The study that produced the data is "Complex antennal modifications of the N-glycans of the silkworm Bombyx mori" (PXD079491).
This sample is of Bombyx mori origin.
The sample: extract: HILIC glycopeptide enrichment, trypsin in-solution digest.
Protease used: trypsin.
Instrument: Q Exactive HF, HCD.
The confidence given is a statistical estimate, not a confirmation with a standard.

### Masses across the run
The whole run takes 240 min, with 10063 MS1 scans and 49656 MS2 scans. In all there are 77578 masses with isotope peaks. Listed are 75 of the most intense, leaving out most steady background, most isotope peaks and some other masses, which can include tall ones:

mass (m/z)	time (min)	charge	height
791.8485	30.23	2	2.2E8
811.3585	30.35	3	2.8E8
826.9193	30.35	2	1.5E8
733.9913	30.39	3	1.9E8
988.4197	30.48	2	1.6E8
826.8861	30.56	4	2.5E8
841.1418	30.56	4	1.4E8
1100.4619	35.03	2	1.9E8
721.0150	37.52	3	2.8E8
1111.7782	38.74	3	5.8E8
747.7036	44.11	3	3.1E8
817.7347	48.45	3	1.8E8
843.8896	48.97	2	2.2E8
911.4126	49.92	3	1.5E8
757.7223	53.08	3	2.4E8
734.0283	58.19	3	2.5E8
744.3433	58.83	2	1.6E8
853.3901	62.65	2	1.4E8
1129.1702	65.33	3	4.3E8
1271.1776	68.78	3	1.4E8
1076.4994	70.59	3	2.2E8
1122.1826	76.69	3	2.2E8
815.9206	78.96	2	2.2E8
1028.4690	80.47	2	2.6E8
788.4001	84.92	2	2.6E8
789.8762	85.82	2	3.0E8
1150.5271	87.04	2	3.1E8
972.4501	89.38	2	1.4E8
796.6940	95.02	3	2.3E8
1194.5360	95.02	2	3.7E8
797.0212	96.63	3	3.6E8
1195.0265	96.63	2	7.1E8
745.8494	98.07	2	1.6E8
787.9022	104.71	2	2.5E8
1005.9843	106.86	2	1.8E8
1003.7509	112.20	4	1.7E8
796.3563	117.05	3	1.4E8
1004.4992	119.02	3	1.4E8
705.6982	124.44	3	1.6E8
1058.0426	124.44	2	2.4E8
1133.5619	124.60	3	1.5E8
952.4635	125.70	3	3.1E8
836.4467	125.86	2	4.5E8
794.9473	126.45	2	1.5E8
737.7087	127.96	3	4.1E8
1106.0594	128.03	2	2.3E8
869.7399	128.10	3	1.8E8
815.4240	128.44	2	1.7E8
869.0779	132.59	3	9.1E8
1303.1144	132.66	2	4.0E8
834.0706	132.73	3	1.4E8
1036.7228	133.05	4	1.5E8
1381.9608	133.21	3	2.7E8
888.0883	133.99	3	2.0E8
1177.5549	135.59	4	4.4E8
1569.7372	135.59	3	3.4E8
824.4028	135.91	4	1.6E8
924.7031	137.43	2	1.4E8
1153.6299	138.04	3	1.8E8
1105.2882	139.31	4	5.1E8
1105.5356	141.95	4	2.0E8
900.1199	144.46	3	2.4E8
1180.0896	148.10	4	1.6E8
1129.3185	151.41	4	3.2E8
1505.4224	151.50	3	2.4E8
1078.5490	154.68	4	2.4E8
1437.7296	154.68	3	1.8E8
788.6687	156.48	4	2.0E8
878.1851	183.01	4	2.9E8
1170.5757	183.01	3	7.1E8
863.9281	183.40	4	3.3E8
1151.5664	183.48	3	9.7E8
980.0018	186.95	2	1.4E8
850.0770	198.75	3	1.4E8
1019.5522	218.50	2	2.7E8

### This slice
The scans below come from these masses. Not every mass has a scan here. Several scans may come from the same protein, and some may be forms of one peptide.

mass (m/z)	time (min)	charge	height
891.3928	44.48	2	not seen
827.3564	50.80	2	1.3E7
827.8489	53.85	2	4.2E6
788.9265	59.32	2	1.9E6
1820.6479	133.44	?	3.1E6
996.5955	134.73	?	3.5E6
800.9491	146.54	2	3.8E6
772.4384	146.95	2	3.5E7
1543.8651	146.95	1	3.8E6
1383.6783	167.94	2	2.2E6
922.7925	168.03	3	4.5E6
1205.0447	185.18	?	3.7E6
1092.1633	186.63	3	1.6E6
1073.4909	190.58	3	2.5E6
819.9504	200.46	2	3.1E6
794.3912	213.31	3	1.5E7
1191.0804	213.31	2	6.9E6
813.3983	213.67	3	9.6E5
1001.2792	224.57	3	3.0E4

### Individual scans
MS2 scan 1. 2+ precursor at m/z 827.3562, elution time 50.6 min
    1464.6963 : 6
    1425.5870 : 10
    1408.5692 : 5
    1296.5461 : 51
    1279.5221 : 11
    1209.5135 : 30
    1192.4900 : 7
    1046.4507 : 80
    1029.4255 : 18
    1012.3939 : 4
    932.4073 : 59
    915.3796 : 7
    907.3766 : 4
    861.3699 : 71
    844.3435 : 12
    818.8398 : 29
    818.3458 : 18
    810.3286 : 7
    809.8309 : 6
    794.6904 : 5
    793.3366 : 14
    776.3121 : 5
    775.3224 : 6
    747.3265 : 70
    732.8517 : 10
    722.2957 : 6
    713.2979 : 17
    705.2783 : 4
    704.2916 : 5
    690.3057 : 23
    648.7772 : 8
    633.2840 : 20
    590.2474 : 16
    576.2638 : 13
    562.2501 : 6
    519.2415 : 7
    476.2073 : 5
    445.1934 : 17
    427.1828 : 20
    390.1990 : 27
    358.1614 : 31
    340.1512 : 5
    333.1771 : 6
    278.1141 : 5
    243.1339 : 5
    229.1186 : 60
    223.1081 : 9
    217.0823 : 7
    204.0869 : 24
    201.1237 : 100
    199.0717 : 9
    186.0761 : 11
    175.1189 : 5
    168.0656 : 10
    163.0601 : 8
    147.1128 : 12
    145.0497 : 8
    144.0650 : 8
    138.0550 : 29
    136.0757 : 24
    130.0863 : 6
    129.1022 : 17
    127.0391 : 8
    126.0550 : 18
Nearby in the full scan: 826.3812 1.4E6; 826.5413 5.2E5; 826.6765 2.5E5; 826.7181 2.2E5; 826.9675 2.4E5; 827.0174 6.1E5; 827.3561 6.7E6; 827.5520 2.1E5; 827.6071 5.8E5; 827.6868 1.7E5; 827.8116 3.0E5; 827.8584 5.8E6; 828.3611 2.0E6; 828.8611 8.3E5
Ion assignments: y1 +K 147.1128 | y3 +GE 333.1771 | y4 +G 390.1990 | y5 +E 519.2415 | y6 +G 576.2638 | y7 +G 633.2840 | y8 +G 690.3057 | y9 +G 747.3265 | y10 +N 861.3699 | y11 +A 932.4073 | y12 +N 1046.4507 | y13 +Y 1209.5135 | y14 +S 1296.5461 | y14^2+ 648.7772 | y15 +E 1425.5870 | y15^2+ 713.2979 | b2 +DL 229.1186 | b3 +E 358.1614 | b4 +S 445.1934 | b6 +YN 722.2957 | b7 +A 793.3366 | b8 +N 907.3766 | y1-H2O 129.1022 | y1-NH3 130.0863 | y10-NH3 844.3435 | y11-NH3 915.3796 | y12-NH3 1029.4255 | y13-NH3 1192.4900 | y14-NH3 1279.5221 | y15-NH3 1408.5692 | b3-H2O 340.1512 | b4-H2O 427.1828 | b5-H2O 590.2474 | b6-H2O 704.2916 | b6-NH3 705.2783 | b7-H2O 775.3224 | b7-NH3 776.3121 | a2 201.1237 | parent-H2O^2+ 818.3458 | parent-NH3^2+ 818.8398 | int ES-H2O 199.0717 | int ES 217.0823 | int LE 243.1339 | int YN 278.1141 | imm(Y) 136.0757
Proposed peptide: DLESYNANGGGGEGGEK (0.99)

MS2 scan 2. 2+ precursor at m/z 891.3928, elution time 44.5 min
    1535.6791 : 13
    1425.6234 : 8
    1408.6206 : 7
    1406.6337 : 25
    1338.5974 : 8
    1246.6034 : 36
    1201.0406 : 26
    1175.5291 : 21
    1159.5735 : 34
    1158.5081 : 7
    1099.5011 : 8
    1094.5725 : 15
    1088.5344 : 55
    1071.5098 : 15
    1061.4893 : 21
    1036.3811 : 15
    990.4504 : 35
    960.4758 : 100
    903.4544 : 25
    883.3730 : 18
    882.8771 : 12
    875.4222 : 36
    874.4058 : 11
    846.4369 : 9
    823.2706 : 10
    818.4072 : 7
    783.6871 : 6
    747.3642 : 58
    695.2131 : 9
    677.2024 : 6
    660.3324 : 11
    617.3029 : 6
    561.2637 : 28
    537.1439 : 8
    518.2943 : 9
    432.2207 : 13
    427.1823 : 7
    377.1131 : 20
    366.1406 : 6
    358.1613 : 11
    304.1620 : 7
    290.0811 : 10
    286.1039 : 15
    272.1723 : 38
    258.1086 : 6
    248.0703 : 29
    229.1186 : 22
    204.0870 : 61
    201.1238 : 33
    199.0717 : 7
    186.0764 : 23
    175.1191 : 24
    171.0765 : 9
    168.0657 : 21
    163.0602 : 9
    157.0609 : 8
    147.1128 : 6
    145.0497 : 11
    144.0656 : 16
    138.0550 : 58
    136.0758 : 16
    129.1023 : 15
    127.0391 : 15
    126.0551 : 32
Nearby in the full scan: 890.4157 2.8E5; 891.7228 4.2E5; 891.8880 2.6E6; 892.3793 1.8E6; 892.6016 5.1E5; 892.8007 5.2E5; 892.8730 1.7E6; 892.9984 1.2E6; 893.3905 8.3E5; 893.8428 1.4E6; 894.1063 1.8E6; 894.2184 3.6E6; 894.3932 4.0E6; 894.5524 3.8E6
Compared with scan 1, this peptide measures about 128.07 Da heavier. Shared peaks include that scan's b2, b3 and y1.
Ion assignments: y1 +K 147.1128 | y5 518.2943 | y9 818.4072 | y10 +G 875.4222 | b2 +DL 229.1186 | b3 +E 358.1613 | y1-H2O 129.1023 | y15-H2O 1406.6337 | y16-H2O 1535.6791 | b4-H2O 427.1823 | a2 201.1238 | imm(Y) 136.0758
Proposed peptide: DLESYNANGGGGEGGEKK (0.90)
Looks chimeric with: SC[Carbamidomethyl]EC[Carbamidomethyl]SAQGGVSVEQER (2+, m/z 891.89): y1 175.1191 | b2 248.0703 | y2 304.1620 | b3 377.1131 | y3 432.2207 | b4 537.1439 | y4 561.2637 | y5 660.3324 | b6 695.2131 | y6 747.3642 | b7 823.2706 | y7 846.4369 | y8 903.4544 | y9 960.4758 | b10 1036.3811 | y10 1088.5344 | y11 1159.5735 | y12 1246.6034

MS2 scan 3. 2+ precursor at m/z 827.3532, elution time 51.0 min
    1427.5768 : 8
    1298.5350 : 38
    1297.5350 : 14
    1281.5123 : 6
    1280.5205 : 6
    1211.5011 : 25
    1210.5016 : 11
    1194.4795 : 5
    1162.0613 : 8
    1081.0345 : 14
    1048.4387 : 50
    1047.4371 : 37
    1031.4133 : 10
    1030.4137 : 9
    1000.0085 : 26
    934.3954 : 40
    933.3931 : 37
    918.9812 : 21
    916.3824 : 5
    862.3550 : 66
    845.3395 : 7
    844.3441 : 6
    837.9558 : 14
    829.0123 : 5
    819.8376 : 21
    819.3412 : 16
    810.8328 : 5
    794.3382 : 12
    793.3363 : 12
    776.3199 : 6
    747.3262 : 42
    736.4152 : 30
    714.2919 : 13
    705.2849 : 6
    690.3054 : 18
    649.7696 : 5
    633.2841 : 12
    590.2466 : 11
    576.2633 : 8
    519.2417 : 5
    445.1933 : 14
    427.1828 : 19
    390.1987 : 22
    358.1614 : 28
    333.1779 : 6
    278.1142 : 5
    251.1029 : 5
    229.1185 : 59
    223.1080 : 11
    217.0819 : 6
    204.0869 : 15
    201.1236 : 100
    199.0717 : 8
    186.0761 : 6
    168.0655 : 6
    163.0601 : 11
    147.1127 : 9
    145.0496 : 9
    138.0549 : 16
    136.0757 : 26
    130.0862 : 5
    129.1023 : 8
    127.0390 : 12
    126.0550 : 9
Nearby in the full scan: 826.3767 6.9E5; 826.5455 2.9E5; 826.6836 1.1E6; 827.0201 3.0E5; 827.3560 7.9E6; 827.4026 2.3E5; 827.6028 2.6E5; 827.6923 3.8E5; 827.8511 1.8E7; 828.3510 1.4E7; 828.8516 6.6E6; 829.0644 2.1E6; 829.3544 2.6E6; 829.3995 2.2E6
The same precursor as scan 1 and at about the same time. Recurring here: scan 1's y1, y3, y4, y5, y6, y7, y8 and y9.
Ion assignments: y1 +K 147.1127 | y3 +GE 333.1779 | y4 +G 390.1987 | y5 +E 519.2417 | y6 +G 576.2633 | y7 +G 633.2841 | y8 +G 690.3054 | y9 +G 747.3262 | b2 +DL 229.1185 | b3 +E 358.1614 | b4 +S 445.1933 | b7 +YNA 793.3363 | y1-H2O 129.1023 | y1-NH3 130.0862 | y10-NH3 844.3441 | b4-H2O 427.1828 | b5-H2O 590.2466 | a2 201.1236 | imm(Y) 136.0757 | b7 M+1 794.3382
Proposed peptide: DLESYNANGGGGEGGEK (0.99)

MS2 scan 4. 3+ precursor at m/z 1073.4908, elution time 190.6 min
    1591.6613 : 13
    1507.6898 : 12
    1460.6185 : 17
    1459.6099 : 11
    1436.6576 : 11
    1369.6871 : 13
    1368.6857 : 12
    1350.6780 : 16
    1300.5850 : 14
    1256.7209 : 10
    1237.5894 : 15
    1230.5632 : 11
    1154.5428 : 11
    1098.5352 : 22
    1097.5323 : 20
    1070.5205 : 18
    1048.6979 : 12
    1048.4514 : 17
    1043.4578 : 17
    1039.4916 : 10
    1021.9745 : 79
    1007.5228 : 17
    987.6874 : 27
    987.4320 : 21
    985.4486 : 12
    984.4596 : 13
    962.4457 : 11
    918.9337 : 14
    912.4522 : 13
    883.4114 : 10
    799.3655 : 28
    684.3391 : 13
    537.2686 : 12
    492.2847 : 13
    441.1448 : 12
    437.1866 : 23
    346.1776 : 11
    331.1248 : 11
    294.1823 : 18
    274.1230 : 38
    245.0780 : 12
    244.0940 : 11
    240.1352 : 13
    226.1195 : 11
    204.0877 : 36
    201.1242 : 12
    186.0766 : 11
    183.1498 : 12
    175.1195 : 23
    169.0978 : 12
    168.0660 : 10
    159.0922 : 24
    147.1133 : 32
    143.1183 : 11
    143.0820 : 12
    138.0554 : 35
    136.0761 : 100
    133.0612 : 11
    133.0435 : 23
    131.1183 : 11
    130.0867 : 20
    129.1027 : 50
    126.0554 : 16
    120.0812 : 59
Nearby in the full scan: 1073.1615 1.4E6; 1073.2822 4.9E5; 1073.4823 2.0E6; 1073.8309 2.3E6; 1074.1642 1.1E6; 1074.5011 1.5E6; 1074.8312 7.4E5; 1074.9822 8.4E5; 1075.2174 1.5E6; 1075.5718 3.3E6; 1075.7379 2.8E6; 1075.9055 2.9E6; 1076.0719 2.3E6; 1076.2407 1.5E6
Ion assignments: y1 +K 147.1133 | y2 +F 294.1823 | y4 +NE 537.2686 | y5 +F 684.3391 | y6 +D 799.3655 | y7 +I 912.4522 | y9 +SA 1070.5205 | y11 +N[Deamidated]D 1300.5850 | y12 +C[Carbamidomethyl] 1460.6185 | y13 +M 1591.6613 | b2 +AA 143.0820 | b10 1097.5323 | b11 +G 1154.5428 | b13 +TI 1368.6857 | y1-H2O 129.1027 | y1-NH3 130.0867 | b12-H2O 1237.5894 | b13-H2O 1350.6780 | imm(F) 120.0812 | imm(C(cam)) 133.0435 | b10 M+1 1098.5352 | b13 M+1 1369.6871
Proposed peptide: AAEFDALHEIGTIC[Carbamidomethyl]VMC[Carbamidomethyl]N[Deamidated]DSAIDFNEFK (0.95)

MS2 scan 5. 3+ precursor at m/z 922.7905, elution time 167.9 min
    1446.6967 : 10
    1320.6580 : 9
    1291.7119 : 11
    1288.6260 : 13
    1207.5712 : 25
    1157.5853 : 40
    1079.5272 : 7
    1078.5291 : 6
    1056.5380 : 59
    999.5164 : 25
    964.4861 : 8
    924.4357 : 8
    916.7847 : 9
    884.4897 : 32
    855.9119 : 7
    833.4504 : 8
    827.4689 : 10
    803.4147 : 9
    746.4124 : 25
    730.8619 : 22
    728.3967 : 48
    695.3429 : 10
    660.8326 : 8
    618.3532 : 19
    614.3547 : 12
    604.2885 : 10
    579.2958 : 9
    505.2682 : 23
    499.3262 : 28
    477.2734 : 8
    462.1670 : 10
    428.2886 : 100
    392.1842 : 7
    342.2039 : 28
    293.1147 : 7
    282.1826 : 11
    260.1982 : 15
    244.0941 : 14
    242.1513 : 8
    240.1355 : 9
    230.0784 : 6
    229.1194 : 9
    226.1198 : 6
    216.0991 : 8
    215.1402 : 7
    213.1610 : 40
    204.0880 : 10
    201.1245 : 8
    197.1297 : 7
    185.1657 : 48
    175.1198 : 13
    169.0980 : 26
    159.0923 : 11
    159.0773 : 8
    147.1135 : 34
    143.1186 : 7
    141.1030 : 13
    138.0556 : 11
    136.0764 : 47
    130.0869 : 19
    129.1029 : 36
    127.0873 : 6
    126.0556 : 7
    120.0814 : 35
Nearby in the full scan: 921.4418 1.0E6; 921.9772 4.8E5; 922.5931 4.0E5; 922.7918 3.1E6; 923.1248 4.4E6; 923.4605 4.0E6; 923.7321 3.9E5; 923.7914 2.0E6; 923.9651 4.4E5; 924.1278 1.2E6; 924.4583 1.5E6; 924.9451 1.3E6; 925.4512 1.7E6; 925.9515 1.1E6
Ion assignments: y1 +K 147.1135 | y2 +L 260.1982 | y4 +PA 428.2886 | y5 +A 499.3262 | y6 +D 614.3547 | y7 +N 728.3967 | y8 +V 827.4689 | y9 +G 884.4897 | y10 +D 999.5164 | y11 +G 1056.5380 | y12 +T 1157.5853 | y12^2+ 579.2958 | y13 +M 1288.6260 | y15 +SA 1446.6967 | b2 +IV 213.1610 | b3 +E 342.2039 | b4 +Y 505.2682 | b5 +L 618.3532 | b6 +Q 746.4124 | b7 +S 833.4504 | b8 +M 964.4861 | b9 +N 1078.5291 | b10 +E 1207.5712 | b11 +I 1320.6580 | y1-H2O 129.1029 | y1-NH3 130.0869 | a2 185.1657 | a4 477.2734 | parent-H2O^3+ 916.7847 | int AP-CO 141.1030 | int SA 159.0773 | int AP 169.0980 | int IS 201.1245 | int QS 216.0991 | int VE 229.1194 | int ND 230.0784 | int APA 240.1355 | int LQ 242.1513 | int NE 244.0941 | int PAL 282.1826 | int EY 293.1147 | int VEY 392.1842 | int SMNE 462.1670 | imm(Y) 136.0764 | b9 M+1 1079.5272
Proposed peptide: IVEYLQSMNEISAMTGDGVNDAPALK (0.99)

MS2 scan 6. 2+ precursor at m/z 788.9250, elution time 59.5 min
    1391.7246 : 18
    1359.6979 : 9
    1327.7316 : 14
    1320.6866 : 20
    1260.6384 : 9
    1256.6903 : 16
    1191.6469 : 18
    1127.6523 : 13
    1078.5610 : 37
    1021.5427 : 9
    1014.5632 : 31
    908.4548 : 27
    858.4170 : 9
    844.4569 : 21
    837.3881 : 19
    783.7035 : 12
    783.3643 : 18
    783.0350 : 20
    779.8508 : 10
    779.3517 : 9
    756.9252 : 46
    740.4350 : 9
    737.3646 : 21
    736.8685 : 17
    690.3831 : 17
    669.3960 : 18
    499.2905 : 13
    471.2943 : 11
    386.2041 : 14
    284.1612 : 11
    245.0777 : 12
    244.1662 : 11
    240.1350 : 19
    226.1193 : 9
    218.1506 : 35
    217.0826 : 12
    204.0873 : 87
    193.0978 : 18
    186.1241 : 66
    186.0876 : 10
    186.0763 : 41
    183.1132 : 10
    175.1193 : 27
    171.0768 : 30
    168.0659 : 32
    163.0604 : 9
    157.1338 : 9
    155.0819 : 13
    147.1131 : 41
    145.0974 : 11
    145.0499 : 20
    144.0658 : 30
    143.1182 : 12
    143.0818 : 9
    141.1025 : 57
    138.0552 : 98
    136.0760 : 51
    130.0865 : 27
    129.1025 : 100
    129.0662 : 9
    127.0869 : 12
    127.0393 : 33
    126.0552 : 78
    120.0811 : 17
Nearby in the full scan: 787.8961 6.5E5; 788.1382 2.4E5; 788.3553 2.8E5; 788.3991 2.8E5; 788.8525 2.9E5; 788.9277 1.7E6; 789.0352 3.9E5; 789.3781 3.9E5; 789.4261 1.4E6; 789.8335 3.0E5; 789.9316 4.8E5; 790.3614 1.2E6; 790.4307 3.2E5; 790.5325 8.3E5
Ion assignments: y1 +K 147.1131 | y2 +A 218.1506 | y8 690.3831 | y10 +AM[Oxidation] 908.4548 | y11 +I 1021.5427 | y12 +G 1078.5610 | y13 +I 1191.6469 | y14 +E 1320.6866 | y15 +A 1391.7246 | b1 +[Carbamidomethyl]-K 186.1241 | b3 +AE 386.2041 | b4 +I 499.2905 | b6 +GI 669.3960 | b7 +A 740.4350 | b13 1260.6384 | b14 +V 1359.6979 | y1-H2O 129.1025 | y1-NH3 130.0865 | y5-H2O 471.2943 | y10-CH4SO 844.4569 | y12-CH4SO 1014.5632 | y13-CH4SO 1127.6523 | y14-CH4SO 1256.6903 | y15-CH4SO 1327.7316 | b2-NH3 240.1350 | parent-CH4SO^2+ 756.9252
Proposed peptide: [Carbamidomethyl]-KAEIGIAM[Oxidation]GSGTAVAK (0.50); else K[Carbamidomethyl]AEIGIAM[Oxidation]GSGTAVAK (0.40)
The doubt is over which residue is modified.

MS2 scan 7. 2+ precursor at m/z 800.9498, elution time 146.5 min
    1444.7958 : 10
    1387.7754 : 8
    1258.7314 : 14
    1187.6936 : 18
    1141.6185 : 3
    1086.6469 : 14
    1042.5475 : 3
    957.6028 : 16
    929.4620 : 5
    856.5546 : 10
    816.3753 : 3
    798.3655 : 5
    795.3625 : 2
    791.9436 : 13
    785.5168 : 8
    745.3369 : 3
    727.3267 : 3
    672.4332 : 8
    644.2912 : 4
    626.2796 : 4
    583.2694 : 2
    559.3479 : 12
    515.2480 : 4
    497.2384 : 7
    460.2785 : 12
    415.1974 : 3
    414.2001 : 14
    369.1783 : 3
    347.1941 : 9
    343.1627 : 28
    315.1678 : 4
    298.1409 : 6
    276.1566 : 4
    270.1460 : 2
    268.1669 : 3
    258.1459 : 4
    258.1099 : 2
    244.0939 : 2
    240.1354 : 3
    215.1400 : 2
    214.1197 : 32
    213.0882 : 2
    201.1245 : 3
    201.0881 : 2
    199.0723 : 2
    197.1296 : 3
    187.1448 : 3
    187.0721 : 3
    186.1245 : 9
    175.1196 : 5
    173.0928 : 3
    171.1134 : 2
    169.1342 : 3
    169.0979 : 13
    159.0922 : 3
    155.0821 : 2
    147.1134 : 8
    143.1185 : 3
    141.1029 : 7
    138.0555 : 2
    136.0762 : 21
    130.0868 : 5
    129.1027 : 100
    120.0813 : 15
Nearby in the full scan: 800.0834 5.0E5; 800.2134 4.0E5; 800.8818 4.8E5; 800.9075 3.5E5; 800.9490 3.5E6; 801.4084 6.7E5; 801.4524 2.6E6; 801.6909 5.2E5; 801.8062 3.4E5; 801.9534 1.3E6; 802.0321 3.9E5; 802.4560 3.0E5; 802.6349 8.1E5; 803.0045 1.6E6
Ion assignments: y1 +K 147.1134 | y2 +E 276.1566 | y3 +A 347.1941 | y4 +L 460.2785 | y5 +V 559.3479 | y6 +I 672.4332 | y7 +L 785.5168 | y8 +A 856.5546 | y9 +T 957.6028 | y10 +E 1086.6469 | y11 +T 1187.6936 | y12 +A 1258.7314 | y13 +E 1387.7754 | y14 +G 1444.7958 | b2 +[Carbamidomethyl]-VG 214.1197 | b3 +E 343.1627 | b4 +A 414.2001 | b5 +T 515.2480 | b6 +E 644.2912 | b7 +T 745.3369 | b8 +A 816.3753 | b9 +L 929.4620 | b10 +I 1042.5475 | b11 +V 1141.6185 | y1-NH3 130.0868 | y2-H2O 258.1459 | b5-H2O 497.2384 | b6-H2O 626.2796 | b7-H2O 727.3267 | b8-H2O 798.3655 | a1 129.1027 | a2 186.1245 | a3 315.1678 | parent-H2O^2+ 791.9436 | int AT-H2O 155.0821 | int AT 173.0928 | int GE 187.0721 | int EA 201.0881 | int GEA 258.1099
Proposed peptide: [Carbamidomethyl]-VGEATETALIVLAEK (0.85); else none of these (0.15)

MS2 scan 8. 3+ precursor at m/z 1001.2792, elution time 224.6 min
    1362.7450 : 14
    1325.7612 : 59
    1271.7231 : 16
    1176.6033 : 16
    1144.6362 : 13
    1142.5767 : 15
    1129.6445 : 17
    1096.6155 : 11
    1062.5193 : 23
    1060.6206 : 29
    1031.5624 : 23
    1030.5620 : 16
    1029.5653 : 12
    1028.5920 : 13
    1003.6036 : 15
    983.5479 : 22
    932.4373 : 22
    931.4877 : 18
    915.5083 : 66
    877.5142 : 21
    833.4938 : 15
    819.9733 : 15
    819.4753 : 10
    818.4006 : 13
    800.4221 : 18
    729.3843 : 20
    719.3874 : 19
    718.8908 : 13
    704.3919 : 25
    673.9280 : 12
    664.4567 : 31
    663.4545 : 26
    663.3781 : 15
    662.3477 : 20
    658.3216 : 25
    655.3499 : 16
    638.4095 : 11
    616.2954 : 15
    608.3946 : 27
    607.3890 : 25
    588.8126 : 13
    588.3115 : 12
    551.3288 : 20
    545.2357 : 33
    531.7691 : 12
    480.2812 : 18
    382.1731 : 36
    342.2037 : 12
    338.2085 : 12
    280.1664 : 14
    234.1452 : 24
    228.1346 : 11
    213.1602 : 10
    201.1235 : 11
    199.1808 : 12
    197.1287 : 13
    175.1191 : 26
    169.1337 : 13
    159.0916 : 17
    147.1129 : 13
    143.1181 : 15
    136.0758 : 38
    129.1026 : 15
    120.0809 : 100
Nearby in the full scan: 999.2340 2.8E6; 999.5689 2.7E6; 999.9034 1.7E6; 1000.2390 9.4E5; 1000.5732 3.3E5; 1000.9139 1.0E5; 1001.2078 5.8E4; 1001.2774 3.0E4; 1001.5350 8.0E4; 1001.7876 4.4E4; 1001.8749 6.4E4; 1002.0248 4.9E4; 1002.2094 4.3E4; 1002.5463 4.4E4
Ion assignments: y1 +K 147.1129 | y9 983.5479 | y10 +L 1096.6155 | b2 +VP 197.1287 | y1-H2O 129.1026 | y15-H2O^2+ 819.4753 | y15-NH3^2+ 819.9733 | b3-H2O 280.1664 | b8-H2O 833.4938 | a2 169.1337 | imm(F) 120.0809
Proposed peptide: VPTPIPVFVLIVAIFLSVLPIVEDPSVK (0.60); else none of these (0.40)

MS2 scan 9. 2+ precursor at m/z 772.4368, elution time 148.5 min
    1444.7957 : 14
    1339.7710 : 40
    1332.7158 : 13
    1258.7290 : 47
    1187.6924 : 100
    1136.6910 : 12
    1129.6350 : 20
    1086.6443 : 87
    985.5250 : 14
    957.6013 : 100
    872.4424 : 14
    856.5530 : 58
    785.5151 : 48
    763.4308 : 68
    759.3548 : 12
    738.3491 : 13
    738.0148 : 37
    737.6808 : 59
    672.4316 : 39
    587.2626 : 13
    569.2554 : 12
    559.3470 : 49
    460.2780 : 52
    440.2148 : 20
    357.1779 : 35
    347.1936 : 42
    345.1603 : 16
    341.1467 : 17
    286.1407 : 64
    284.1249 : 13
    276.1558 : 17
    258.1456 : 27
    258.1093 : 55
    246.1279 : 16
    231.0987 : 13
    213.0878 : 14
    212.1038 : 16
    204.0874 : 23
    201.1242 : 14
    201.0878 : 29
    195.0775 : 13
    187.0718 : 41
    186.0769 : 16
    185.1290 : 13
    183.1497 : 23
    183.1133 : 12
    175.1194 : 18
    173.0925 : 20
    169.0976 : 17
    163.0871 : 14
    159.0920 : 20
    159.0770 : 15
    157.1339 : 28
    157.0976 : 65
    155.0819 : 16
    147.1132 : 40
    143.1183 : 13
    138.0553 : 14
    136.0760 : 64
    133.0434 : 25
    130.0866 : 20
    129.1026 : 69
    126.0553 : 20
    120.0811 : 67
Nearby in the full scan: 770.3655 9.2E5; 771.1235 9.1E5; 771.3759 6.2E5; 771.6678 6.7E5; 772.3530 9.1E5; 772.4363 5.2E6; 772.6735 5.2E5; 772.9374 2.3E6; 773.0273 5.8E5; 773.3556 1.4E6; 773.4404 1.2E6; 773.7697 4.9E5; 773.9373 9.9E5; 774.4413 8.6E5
Relative to scan 7, this peptide measures about 57.03 Da lighter. The peaks in common include scan 7's y6, y7, y8, y9, y10, y11, y12 and y14. Moved by the same mass: that scan's b2 to 157.0976, b3 to 286.1407, b4 to 357.1779, b8 to 759.3548, b9 to 872.4424.
Ion assignments: y1 +K 147.1132 | y2 +E 276.1558 | y3 +A 347.1936 | y4 +L 460.2780 | y5 +V 559.3470 | y6 +I 672.4316 | y7 +L 785.5151 | y8 +A 856.5530 | y9 +T 957.6013 | y10 +E 1086.6443 | y11 +T 1187.6924 | y12 +A 1258.7290 | y14 +GE 1444.7957 | b2 +VG 157.0976 | b3 +E 286.1407 | b4 +A 357.1779 | b8 759.3548 | b9 +L 872.4424 | b10 +I 985.5250 | y1-NH3 130.0866 | b5-H2O 440.2148 | b6-H2O 569.2554 | a2 129.1026 | a3 258.1456 | parent-H2O^2+ 763.4308 | int AT-H2O 155.0819 | int AL-CO 157.1339 | int GE-CO 159.0770 | int AT 173.0925 | int AL 185.1290 | int GE 187.0718 | int EA 201.0878 | int TE-H2O 213.0878 | int TE 231.0987 | int GEA 258.1093
Proposed peptide: VGEATETALIVLAEK (0.99)

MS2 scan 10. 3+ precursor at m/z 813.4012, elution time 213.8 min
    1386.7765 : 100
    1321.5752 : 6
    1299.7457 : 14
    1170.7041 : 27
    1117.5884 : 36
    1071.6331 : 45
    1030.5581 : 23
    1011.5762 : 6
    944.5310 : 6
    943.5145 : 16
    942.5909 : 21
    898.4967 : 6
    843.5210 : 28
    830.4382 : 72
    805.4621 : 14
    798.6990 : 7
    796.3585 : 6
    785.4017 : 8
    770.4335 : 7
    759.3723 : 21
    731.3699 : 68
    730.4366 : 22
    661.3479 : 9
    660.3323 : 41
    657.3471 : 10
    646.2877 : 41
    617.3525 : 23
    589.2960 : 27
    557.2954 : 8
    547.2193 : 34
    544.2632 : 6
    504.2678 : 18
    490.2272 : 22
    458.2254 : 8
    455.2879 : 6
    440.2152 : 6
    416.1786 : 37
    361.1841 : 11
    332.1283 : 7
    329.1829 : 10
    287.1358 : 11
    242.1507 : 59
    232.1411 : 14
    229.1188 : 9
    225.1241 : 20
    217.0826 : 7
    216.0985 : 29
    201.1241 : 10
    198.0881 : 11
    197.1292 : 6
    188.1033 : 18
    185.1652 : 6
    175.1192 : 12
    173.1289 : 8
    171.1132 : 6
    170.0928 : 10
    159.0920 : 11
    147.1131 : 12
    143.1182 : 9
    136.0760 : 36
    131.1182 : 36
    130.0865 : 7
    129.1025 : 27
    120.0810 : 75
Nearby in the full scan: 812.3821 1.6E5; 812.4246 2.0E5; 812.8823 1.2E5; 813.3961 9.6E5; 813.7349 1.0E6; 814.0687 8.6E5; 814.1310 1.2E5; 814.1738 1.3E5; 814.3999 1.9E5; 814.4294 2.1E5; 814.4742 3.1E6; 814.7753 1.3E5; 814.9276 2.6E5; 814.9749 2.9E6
Ion assignments: y1 +R 175.1192 | y2 +G 232.1411 | y3 +E 361.1841 | y4 +E 490.2272 | y5 +V 589.2960 | y6 +A 660.3323 | y7 +A 731.3699 | y8 +V 830.4382 | y9 +I 943.5145 | y10 +S 1030.5581 | y11 +S 1117.5884 | b2 +[Carbamidomethyl]-SA 216.0985 | b3 +A 287.1358 | b4 +E 416.1786 | b5 +M 547.2193 | b6 +V 646.2877 | b7 +L 759.3723 | b12 1321.5752 | b2-H2O 198.0881 | a2 188.1033 | int VA-CO 143.1182 | int VA 171.1132 | int SI-CO 173.1289 | int SI 201.1241 | int VE 229.1188 | int VAA 242.1507 | int AEM 332.1283 | imm(F) 120.0810
Proposed peptide: [Carbamidomethyl]-SAAEMVLADDNFSSIVAAVEEGR (0.75); else none of these (0.25)

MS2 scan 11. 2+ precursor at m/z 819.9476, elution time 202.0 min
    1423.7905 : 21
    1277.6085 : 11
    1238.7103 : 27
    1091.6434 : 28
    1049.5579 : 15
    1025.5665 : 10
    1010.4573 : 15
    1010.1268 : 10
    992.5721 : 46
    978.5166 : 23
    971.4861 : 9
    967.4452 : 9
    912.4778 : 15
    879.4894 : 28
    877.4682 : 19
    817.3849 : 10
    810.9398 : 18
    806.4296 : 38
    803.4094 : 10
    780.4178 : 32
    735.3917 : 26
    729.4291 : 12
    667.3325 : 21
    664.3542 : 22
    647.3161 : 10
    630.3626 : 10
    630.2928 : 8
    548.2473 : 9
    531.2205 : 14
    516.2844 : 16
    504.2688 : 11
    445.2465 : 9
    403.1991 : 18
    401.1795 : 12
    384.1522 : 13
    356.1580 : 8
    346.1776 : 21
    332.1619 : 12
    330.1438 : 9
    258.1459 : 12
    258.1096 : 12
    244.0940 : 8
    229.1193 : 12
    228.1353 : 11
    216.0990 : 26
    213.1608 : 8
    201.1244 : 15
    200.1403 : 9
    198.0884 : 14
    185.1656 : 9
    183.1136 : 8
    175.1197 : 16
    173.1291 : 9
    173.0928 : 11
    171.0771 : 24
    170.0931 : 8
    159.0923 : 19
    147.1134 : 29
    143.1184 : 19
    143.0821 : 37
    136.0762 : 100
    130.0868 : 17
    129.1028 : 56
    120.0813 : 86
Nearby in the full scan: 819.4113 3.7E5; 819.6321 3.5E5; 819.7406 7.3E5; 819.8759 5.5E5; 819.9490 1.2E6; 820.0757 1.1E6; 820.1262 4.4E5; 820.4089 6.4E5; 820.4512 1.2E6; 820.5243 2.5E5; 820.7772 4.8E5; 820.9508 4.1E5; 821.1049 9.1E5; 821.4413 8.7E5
Ion assignments: y1 +R 175.1197 | y7 912.4778 | y8 +I 1025.5665 | b2 +KA 200.1403 | y8-H2O^2+ 504.2688 | b2-NH3 183.1136 | parent-H2O^2+ 810.9398 | imm(F) 120.0813 | imm(W) 159.0923
Proposed peptide: KADEGLISGWLFFR (0.90)

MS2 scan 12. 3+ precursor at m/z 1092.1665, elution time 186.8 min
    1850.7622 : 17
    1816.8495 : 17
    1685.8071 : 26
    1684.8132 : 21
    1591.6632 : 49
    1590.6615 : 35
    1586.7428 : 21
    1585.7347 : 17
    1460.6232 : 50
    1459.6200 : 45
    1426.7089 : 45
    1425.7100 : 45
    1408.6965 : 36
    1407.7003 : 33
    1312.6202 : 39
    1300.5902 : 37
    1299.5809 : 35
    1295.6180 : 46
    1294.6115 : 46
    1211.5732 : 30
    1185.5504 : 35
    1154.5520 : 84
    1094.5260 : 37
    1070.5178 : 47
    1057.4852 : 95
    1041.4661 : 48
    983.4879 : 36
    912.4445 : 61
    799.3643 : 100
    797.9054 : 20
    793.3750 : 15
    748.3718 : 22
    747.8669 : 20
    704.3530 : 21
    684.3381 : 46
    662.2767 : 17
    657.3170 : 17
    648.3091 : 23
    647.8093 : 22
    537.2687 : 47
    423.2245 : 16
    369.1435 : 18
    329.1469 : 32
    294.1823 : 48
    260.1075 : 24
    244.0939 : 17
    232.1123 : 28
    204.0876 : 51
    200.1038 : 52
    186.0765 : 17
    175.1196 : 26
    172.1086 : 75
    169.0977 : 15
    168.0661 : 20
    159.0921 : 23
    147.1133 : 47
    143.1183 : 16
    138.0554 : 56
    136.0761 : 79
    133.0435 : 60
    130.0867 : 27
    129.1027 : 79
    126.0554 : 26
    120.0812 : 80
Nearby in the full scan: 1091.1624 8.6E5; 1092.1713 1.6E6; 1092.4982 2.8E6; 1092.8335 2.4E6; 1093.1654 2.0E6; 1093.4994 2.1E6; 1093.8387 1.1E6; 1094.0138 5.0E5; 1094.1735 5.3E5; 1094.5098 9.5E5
Ion assignments: y1 +K 147.1133 | y2 +F 294.1823 | y3 +E 423.2245 | y4 +N 537.2687 | y5 +F 684.3381 | y6 +D 799.3643 | y7 +I 912.4445 | y8 +A 983.4879 | y9 +S 1070.5178 | y10 +D 1185.5504 | y11 +N 1299.5809 | y12 +C[Carbamidomethyl] 1459.6200 | y13 +M 1590.6615 | b2 +[Carbamidomethyl]-AA 200.1038 | b3 +E 329.1469 | b6 +FDA 662.2767 | b9 +LHE 1041.4661 | b10 +I 1154.5520 | b11 +G 1211.5732 | b12 +T 1312.6202 | b13 +I 1425.7100 | b14 +C[Carbamidomethyl] 1585.7347 | b14^2+ 793.3750 | b15 +V 1684.8132 | y1-H2O 129.1027 | y1-NH3 130.0867 | b12-H2O 1294.6115 | b12-H2O^2+ 647.8093 | b13-H2O 1407.7003 | b13-H2O^2+ 704.3530 | a2 172.1086 | int C[Carbamidomethyl]V-CO 232.1123 | int NE 244.0939 | int C[Carbamidomethyl]V 260.1075 | imm(F) 120.0812 | imm(C(cam)) 133.0435 | b12-H2O^2+ M+1 648.3091 | b12-H2O M+1 1295.6180 | y11 M+1 1300.5902 | b13-H2O M+1 1408.6965 | b13 M+1 1426.7089 | y12 M+1 1460.6232 | b14 M+1 1586.7428 | y13 M+1 1591.6632 | b15 M+1 1685.8071
Proposed peptide: [Carbamidomethyl]-AAEFDALHEIGTIC[Carbamidomethyl]VMC[Carbamidomethyl]NDSAIDFNEFK (0.30); else none of these (0.70)

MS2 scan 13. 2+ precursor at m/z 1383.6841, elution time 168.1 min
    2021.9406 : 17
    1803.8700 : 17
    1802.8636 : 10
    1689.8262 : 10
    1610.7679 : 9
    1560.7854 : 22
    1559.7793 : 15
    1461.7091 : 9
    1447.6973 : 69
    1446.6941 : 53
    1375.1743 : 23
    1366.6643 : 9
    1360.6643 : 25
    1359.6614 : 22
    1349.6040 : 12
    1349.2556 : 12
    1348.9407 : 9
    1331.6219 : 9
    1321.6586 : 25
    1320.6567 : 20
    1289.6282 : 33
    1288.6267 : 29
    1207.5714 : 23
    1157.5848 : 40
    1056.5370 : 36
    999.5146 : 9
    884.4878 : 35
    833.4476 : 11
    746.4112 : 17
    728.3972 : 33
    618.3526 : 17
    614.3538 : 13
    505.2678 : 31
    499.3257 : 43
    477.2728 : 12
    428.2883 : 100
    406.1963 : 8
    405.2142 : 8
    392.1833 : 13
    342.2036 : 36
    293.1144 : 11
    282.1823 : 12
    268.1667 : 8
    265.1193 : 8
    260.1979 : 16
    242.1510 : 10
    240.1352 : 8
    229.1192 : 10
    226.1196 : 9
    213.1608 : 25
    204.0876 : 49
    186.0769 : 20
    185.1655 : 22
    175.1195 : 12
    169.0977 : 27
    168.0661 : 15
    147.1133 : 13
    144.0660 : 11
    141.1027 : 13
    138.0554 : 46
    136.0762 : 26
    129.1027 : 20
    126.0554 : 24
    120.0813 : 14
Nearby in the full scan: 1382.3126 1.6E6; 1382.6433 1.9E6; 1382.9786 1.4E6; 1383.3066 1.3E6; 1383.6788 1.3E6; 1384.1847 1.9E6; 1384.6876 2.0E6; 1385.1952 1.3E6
The same neutral mass as scan 5, at another charge and at about the same time. Shared peaks include scan 5's y6, y7, y9, y10, y11, y12, y13 and y15.
Ion assignments: y1 +K 147.1133 | y2 +L 260.1979 | y4 +PA 428.2883 | y5 +A 499.3257 | y6 +D 614.3538 | y7 +N 728.3972 | y9 +GV 884.4878 | y10 +D 999.5146 | y11 +G 1056.5370 | y12 +T 1157.5848 | y13 +M 1288.6267 | y14 +A 1359.6614 | y15 +S 1446.6941 | y16 +I 1559.7793 | y18 +NE 1802.8636 | b2 +IV 213.1608 | b3 +E 342.2036 | b4 +Y 505.2678 | b5 +L 618.3526 | b6 +Q 746.4112 | b7 +S 833.4476 | b10 +MNE 1207.5714 | b11 +I 1320.6567 | y1-H2O 129.1027 | b13-NH3 1461.7091 | b19-NH3 2021.9406 | a2 185.1655 | a4 477.2728 | parent-NH3^2+ 1375.1743 | int AP-CO 141.1027 | int AP 169.0977 | int VE 229.1192 | int APA 240.1352 | int LQ 242.1510 | int EY-CO 265.1193 | int PAL 282.1823 | int EY 293.1144 | int VEY 392.1833 | int YLQ 405.2142 | int EYL 406.1963 | imm(Y) 136.0762 | y13 M+1 1289.6282 | b11 M+1 1321.6586 | y14 M+1 1360.6643 | y15 M+1 1447.6973 | y16 M+1 1560.7854 | y18 M+1 1803.8700
Proposed peptide: IVEYLQSMNEISAMTGDGVNDAPALK (0.99)

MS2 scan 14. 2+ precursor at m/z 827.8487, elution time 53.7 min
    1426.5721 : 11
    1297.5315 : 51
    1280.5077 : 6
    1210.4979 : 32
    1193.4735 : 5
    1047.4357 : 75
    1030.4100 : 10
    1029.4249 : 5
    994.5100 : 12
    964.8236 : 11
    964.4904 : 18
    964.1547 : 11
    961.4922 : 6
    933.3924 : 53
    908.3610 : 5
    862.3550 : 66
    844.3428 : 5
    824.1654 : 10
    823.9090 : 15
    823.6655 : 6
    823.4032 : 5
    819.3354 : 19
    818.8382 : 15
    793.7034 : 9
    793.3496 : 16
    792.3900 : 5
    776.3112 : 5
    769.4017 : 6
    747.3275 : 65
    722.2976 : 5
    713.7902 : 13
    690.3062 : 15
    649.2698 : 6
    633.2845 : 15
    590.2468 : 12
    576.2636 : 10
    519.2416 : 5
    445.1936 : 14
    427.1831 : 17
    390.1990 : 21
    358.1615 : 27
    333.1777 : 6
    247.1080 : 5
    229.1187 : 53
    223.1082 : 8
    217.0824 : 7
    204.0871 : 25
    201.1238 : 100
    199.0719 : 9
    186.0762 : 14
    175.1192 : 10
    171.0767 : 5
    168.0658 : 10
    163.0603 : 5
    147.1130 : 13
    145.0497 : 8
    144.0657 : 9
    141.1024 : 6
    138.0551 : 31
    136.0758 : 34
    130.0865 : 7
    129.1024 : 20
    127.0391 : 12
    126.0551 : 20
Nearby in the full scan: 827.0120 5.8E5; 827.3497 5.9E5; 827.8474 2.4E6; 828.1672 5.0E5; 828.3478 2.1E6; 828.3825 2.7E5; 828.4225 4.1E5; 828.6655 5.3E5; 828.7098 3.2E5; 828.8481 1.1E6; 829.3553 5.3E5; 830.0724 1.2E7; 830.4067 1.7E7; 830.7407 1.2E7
Compared with scan 1, the neutral mass is about 0.99 Da heavier. Recurring here: that scan's y1, y3, y4, y5, y6, y7, y8 and y9. Shifted by that mass: scan 1's b8 to 908.3610, y10 to 862.3550, y11 to 933.3924, y12 to 1047.4357, y13 to 1210.4979.
Ion assignments: y1 +K 147.1130 | y3 +GE 333.1777 | y4 +G 390.1990 | y5 +E 519.2416 | y6 +G 576.2636 | y7 +G 633.2845 | y8 +G 690.3062 | y9 +G 747.3275 | y10 +N[Deamidated] 862.3550 | y11 +A 933.3924 | y12 +N 1047.4357 | y13 +Y 1210.4979 | y14 +S 1297.5315 | y14^2+ 649.2698 | y15 +E 1426.5721 | y15^2+ 713.7902 | b2 +DL 229.1187 | b3 +E 358.1615 | b4 +S 445.1936 | b6 +YN 722.2976 | b8 +AN[Deamidated] 908.3610 | y1-H2O 129.1024 | y1-NH3 130.0865 | y10-H2O 844.3428 | y12-H2O 1029.4249 | y12-NH3 1030.4100 | y13-NH3 1193.4735 | y14-NH3 1280.5077 | b4-H2O 427.1831 | b5-H2O 590.2468 | b7-NH3 776.3112 | a2 201.1238 | parent-H2O^2+ 818.8382 | parent-NH3^2+ 819.3354 | int ES-H2O 199.0719 | int ES 217.0824 | imm(Y) 136.0758
Proposed peptide: DLESYNAN[Deamidated]GGGGEGGEK (0.99)

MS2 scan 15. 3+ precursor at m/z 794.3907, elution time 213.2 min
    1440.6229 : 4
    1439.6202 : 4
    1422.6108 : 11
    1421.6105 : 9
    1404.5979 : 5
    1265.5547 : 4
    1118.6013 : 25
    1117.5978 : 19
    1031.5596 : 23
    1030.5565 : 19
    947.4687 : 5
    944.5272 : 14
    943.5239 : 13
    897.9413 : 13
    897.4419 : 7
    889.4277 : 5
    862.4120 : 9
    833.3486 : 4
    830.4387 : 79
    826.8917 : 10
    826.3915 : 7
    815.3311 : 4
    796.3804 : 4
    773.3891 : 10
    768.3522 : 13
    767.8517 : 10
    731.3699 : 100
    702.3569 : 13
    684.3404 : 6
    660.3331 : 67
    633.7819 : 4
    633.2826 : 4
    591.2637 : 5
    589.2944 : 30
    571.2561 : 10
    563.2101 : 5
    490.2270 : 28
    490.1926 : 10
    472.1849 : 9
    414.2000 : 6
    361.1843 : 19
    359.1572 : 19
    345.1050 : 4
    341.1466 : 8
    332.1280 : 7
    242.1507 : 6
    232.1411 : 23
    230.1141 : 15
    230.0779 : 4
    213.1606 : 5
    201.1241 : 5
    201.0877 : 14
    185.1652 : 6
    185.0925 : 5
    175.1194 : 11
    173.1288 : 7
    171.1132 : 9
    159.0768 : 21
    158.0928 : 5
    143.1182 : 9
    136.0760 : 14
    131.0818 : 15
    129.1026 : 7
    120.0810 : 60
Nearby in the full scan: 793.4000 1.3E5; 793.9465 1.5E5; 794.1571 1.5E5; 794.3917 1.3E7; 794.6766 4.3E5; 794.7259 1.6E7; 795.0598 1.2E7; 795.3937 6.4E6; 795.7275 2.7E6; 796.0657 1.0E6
Ion assignments: y1 +R 175.1194 | y2 +G 232.1411 | y3 +E 361.1843 | y4 +E 490.2270 | y5 +V 589.2944 | y6 +A 660.3331 | y7 +A 731.3699 | y8 +V 830.4387 | y9 +I 943.5239 | y10 +S 1030.5565 | y11 +S 1117.5978 | b2 +SA 159.0768 | b3 +A 230.1141 | b4 +E 359.1572 | b7 +MVL 702.3569 | b8 +A 773.3891 | y1-NH3 158.0928 | b4-H2O 341.1466 | b5-H2O 472.1849 | b6-H2O 571.2561 | b7-H2O 684.3404 | a2 131.0818 | int VA-CO 143.1182 | int VA 171.1132 | int SI-CO 173.1288 | int VL-CO 185.1652 | int AE 201.0877 | int SI 201.1241 | int VL 213.1606 | int DN 230.0779 | int VAA 242.1507 | int AEM 332.1280 | int DDN 345.1050 | imm(F) 120.0810 | y9 M+1 944.5272 | y10 M+1 1031.5596 | y11 M+1 1118.6013
Proposed peptide: SAAEMVLADDNFSSIVAAVEEGR (0.99)

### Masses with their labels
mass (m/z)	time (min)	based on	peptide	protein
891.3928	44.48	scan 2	DLESYNANGGGGEGGEKK	Mobility group protein 1B (Q1HQ86)
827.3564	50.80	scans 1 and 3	DLESYNANGGGGEGGEK	Mobility group protein 1B (Q1HQ86)
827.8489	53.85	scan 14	DLESYNAN[Deamidated]GGGGEGGEK	Mobility group protein 1B (Q1HQ86)
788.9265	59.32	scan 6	[Carbamidomethyl]-KAEIGIAM[Oxidation]GSGTAVAK (site uncertain)	Calcium-transporting ATPase (C7AQP4)
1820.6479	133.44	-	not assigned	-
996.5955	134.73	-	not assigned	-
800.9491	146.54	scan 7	[Carbamidomethyl]-VGEATETALIVLAEK	Calcium-transporting ATPase (C7AQP4)
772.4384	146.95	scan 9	VGEATETALIVLAEK	Calcium-transporting ATPase (C7AQP4)
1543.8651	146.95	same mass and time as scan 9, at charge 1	VGEATETALIVLAEK	Calcium-transporting ATPase (C7AQP4)
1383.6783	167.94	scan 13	IVEYLQSMNEISAMTGDGVNDAPALK	Calcium-transporting ATPase (C7AQP4)
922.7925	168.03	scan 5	IVEYLQSMNEISAMTGDGVNDAPALK	Calcium-transporting ATPase (C7AQP4)
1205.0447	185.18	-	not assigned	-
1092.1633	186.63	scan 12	[Carbamidomethyl]-AAEFDALHEIGTIC[Carbamidomethyl]VMC[Carbamidomethyl]NDSAIDFNEFK (only a guess)	Calcium-transporting ATPase (C7AQP4), if the peptide is right
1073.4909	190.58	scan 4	AAEFDALHEIGTIC[Carbamidomethyl]VMC[Carbamidomethyl]N[Deamidated]DSAIDFNEFK	Calcium-transporting ATPase (C7AQP4)
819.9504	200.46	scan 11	KADEGLISGWLFFR	Calcium-transporting ATPase (C7AQP4)
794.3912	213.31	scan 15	SAAEMVLADDNFSSIVAAVEEGR	Calcium-transporting ATPase (C7AQP4)
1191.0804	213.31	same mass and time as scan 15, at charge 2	SAAEMVLADDNFSSIVAAVEEGR	Calcium-transporting ATPase (C7AQP4)
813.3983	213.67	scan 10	[Carbamidomethyl]-SAAEMVLADDNFSSIVAAVEEGR (uncertain)	Calcium-transporting ATPase (C7AQP4), if the peptide is right
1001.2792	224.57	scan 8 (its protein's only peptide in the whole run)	VPTPIPVFVLIVAIFLSVLPIVEDPSVK (uncertain)	b(0,+)-type amino acid transporter 1 (A0A8R1WL77), if the peptide is right (rests on one peptide)

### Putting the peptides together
- Scans 1, 2, 3 and 14: 2 peptides of Mobility group protein 1B (100101161, Q1HQ86). These scans cover residues 66-83 of its 119 residues.
- Scans 4, 5, 6, 7, 9, 11, 13 and 15: 6 peptides of Calcium-transporting ATPase (100302733, C7AQP4). These scans cover residues 404-431, 437-451, 687-751 and 823-836 of its 1025 residues. Scans 10 and 12 may belong here too.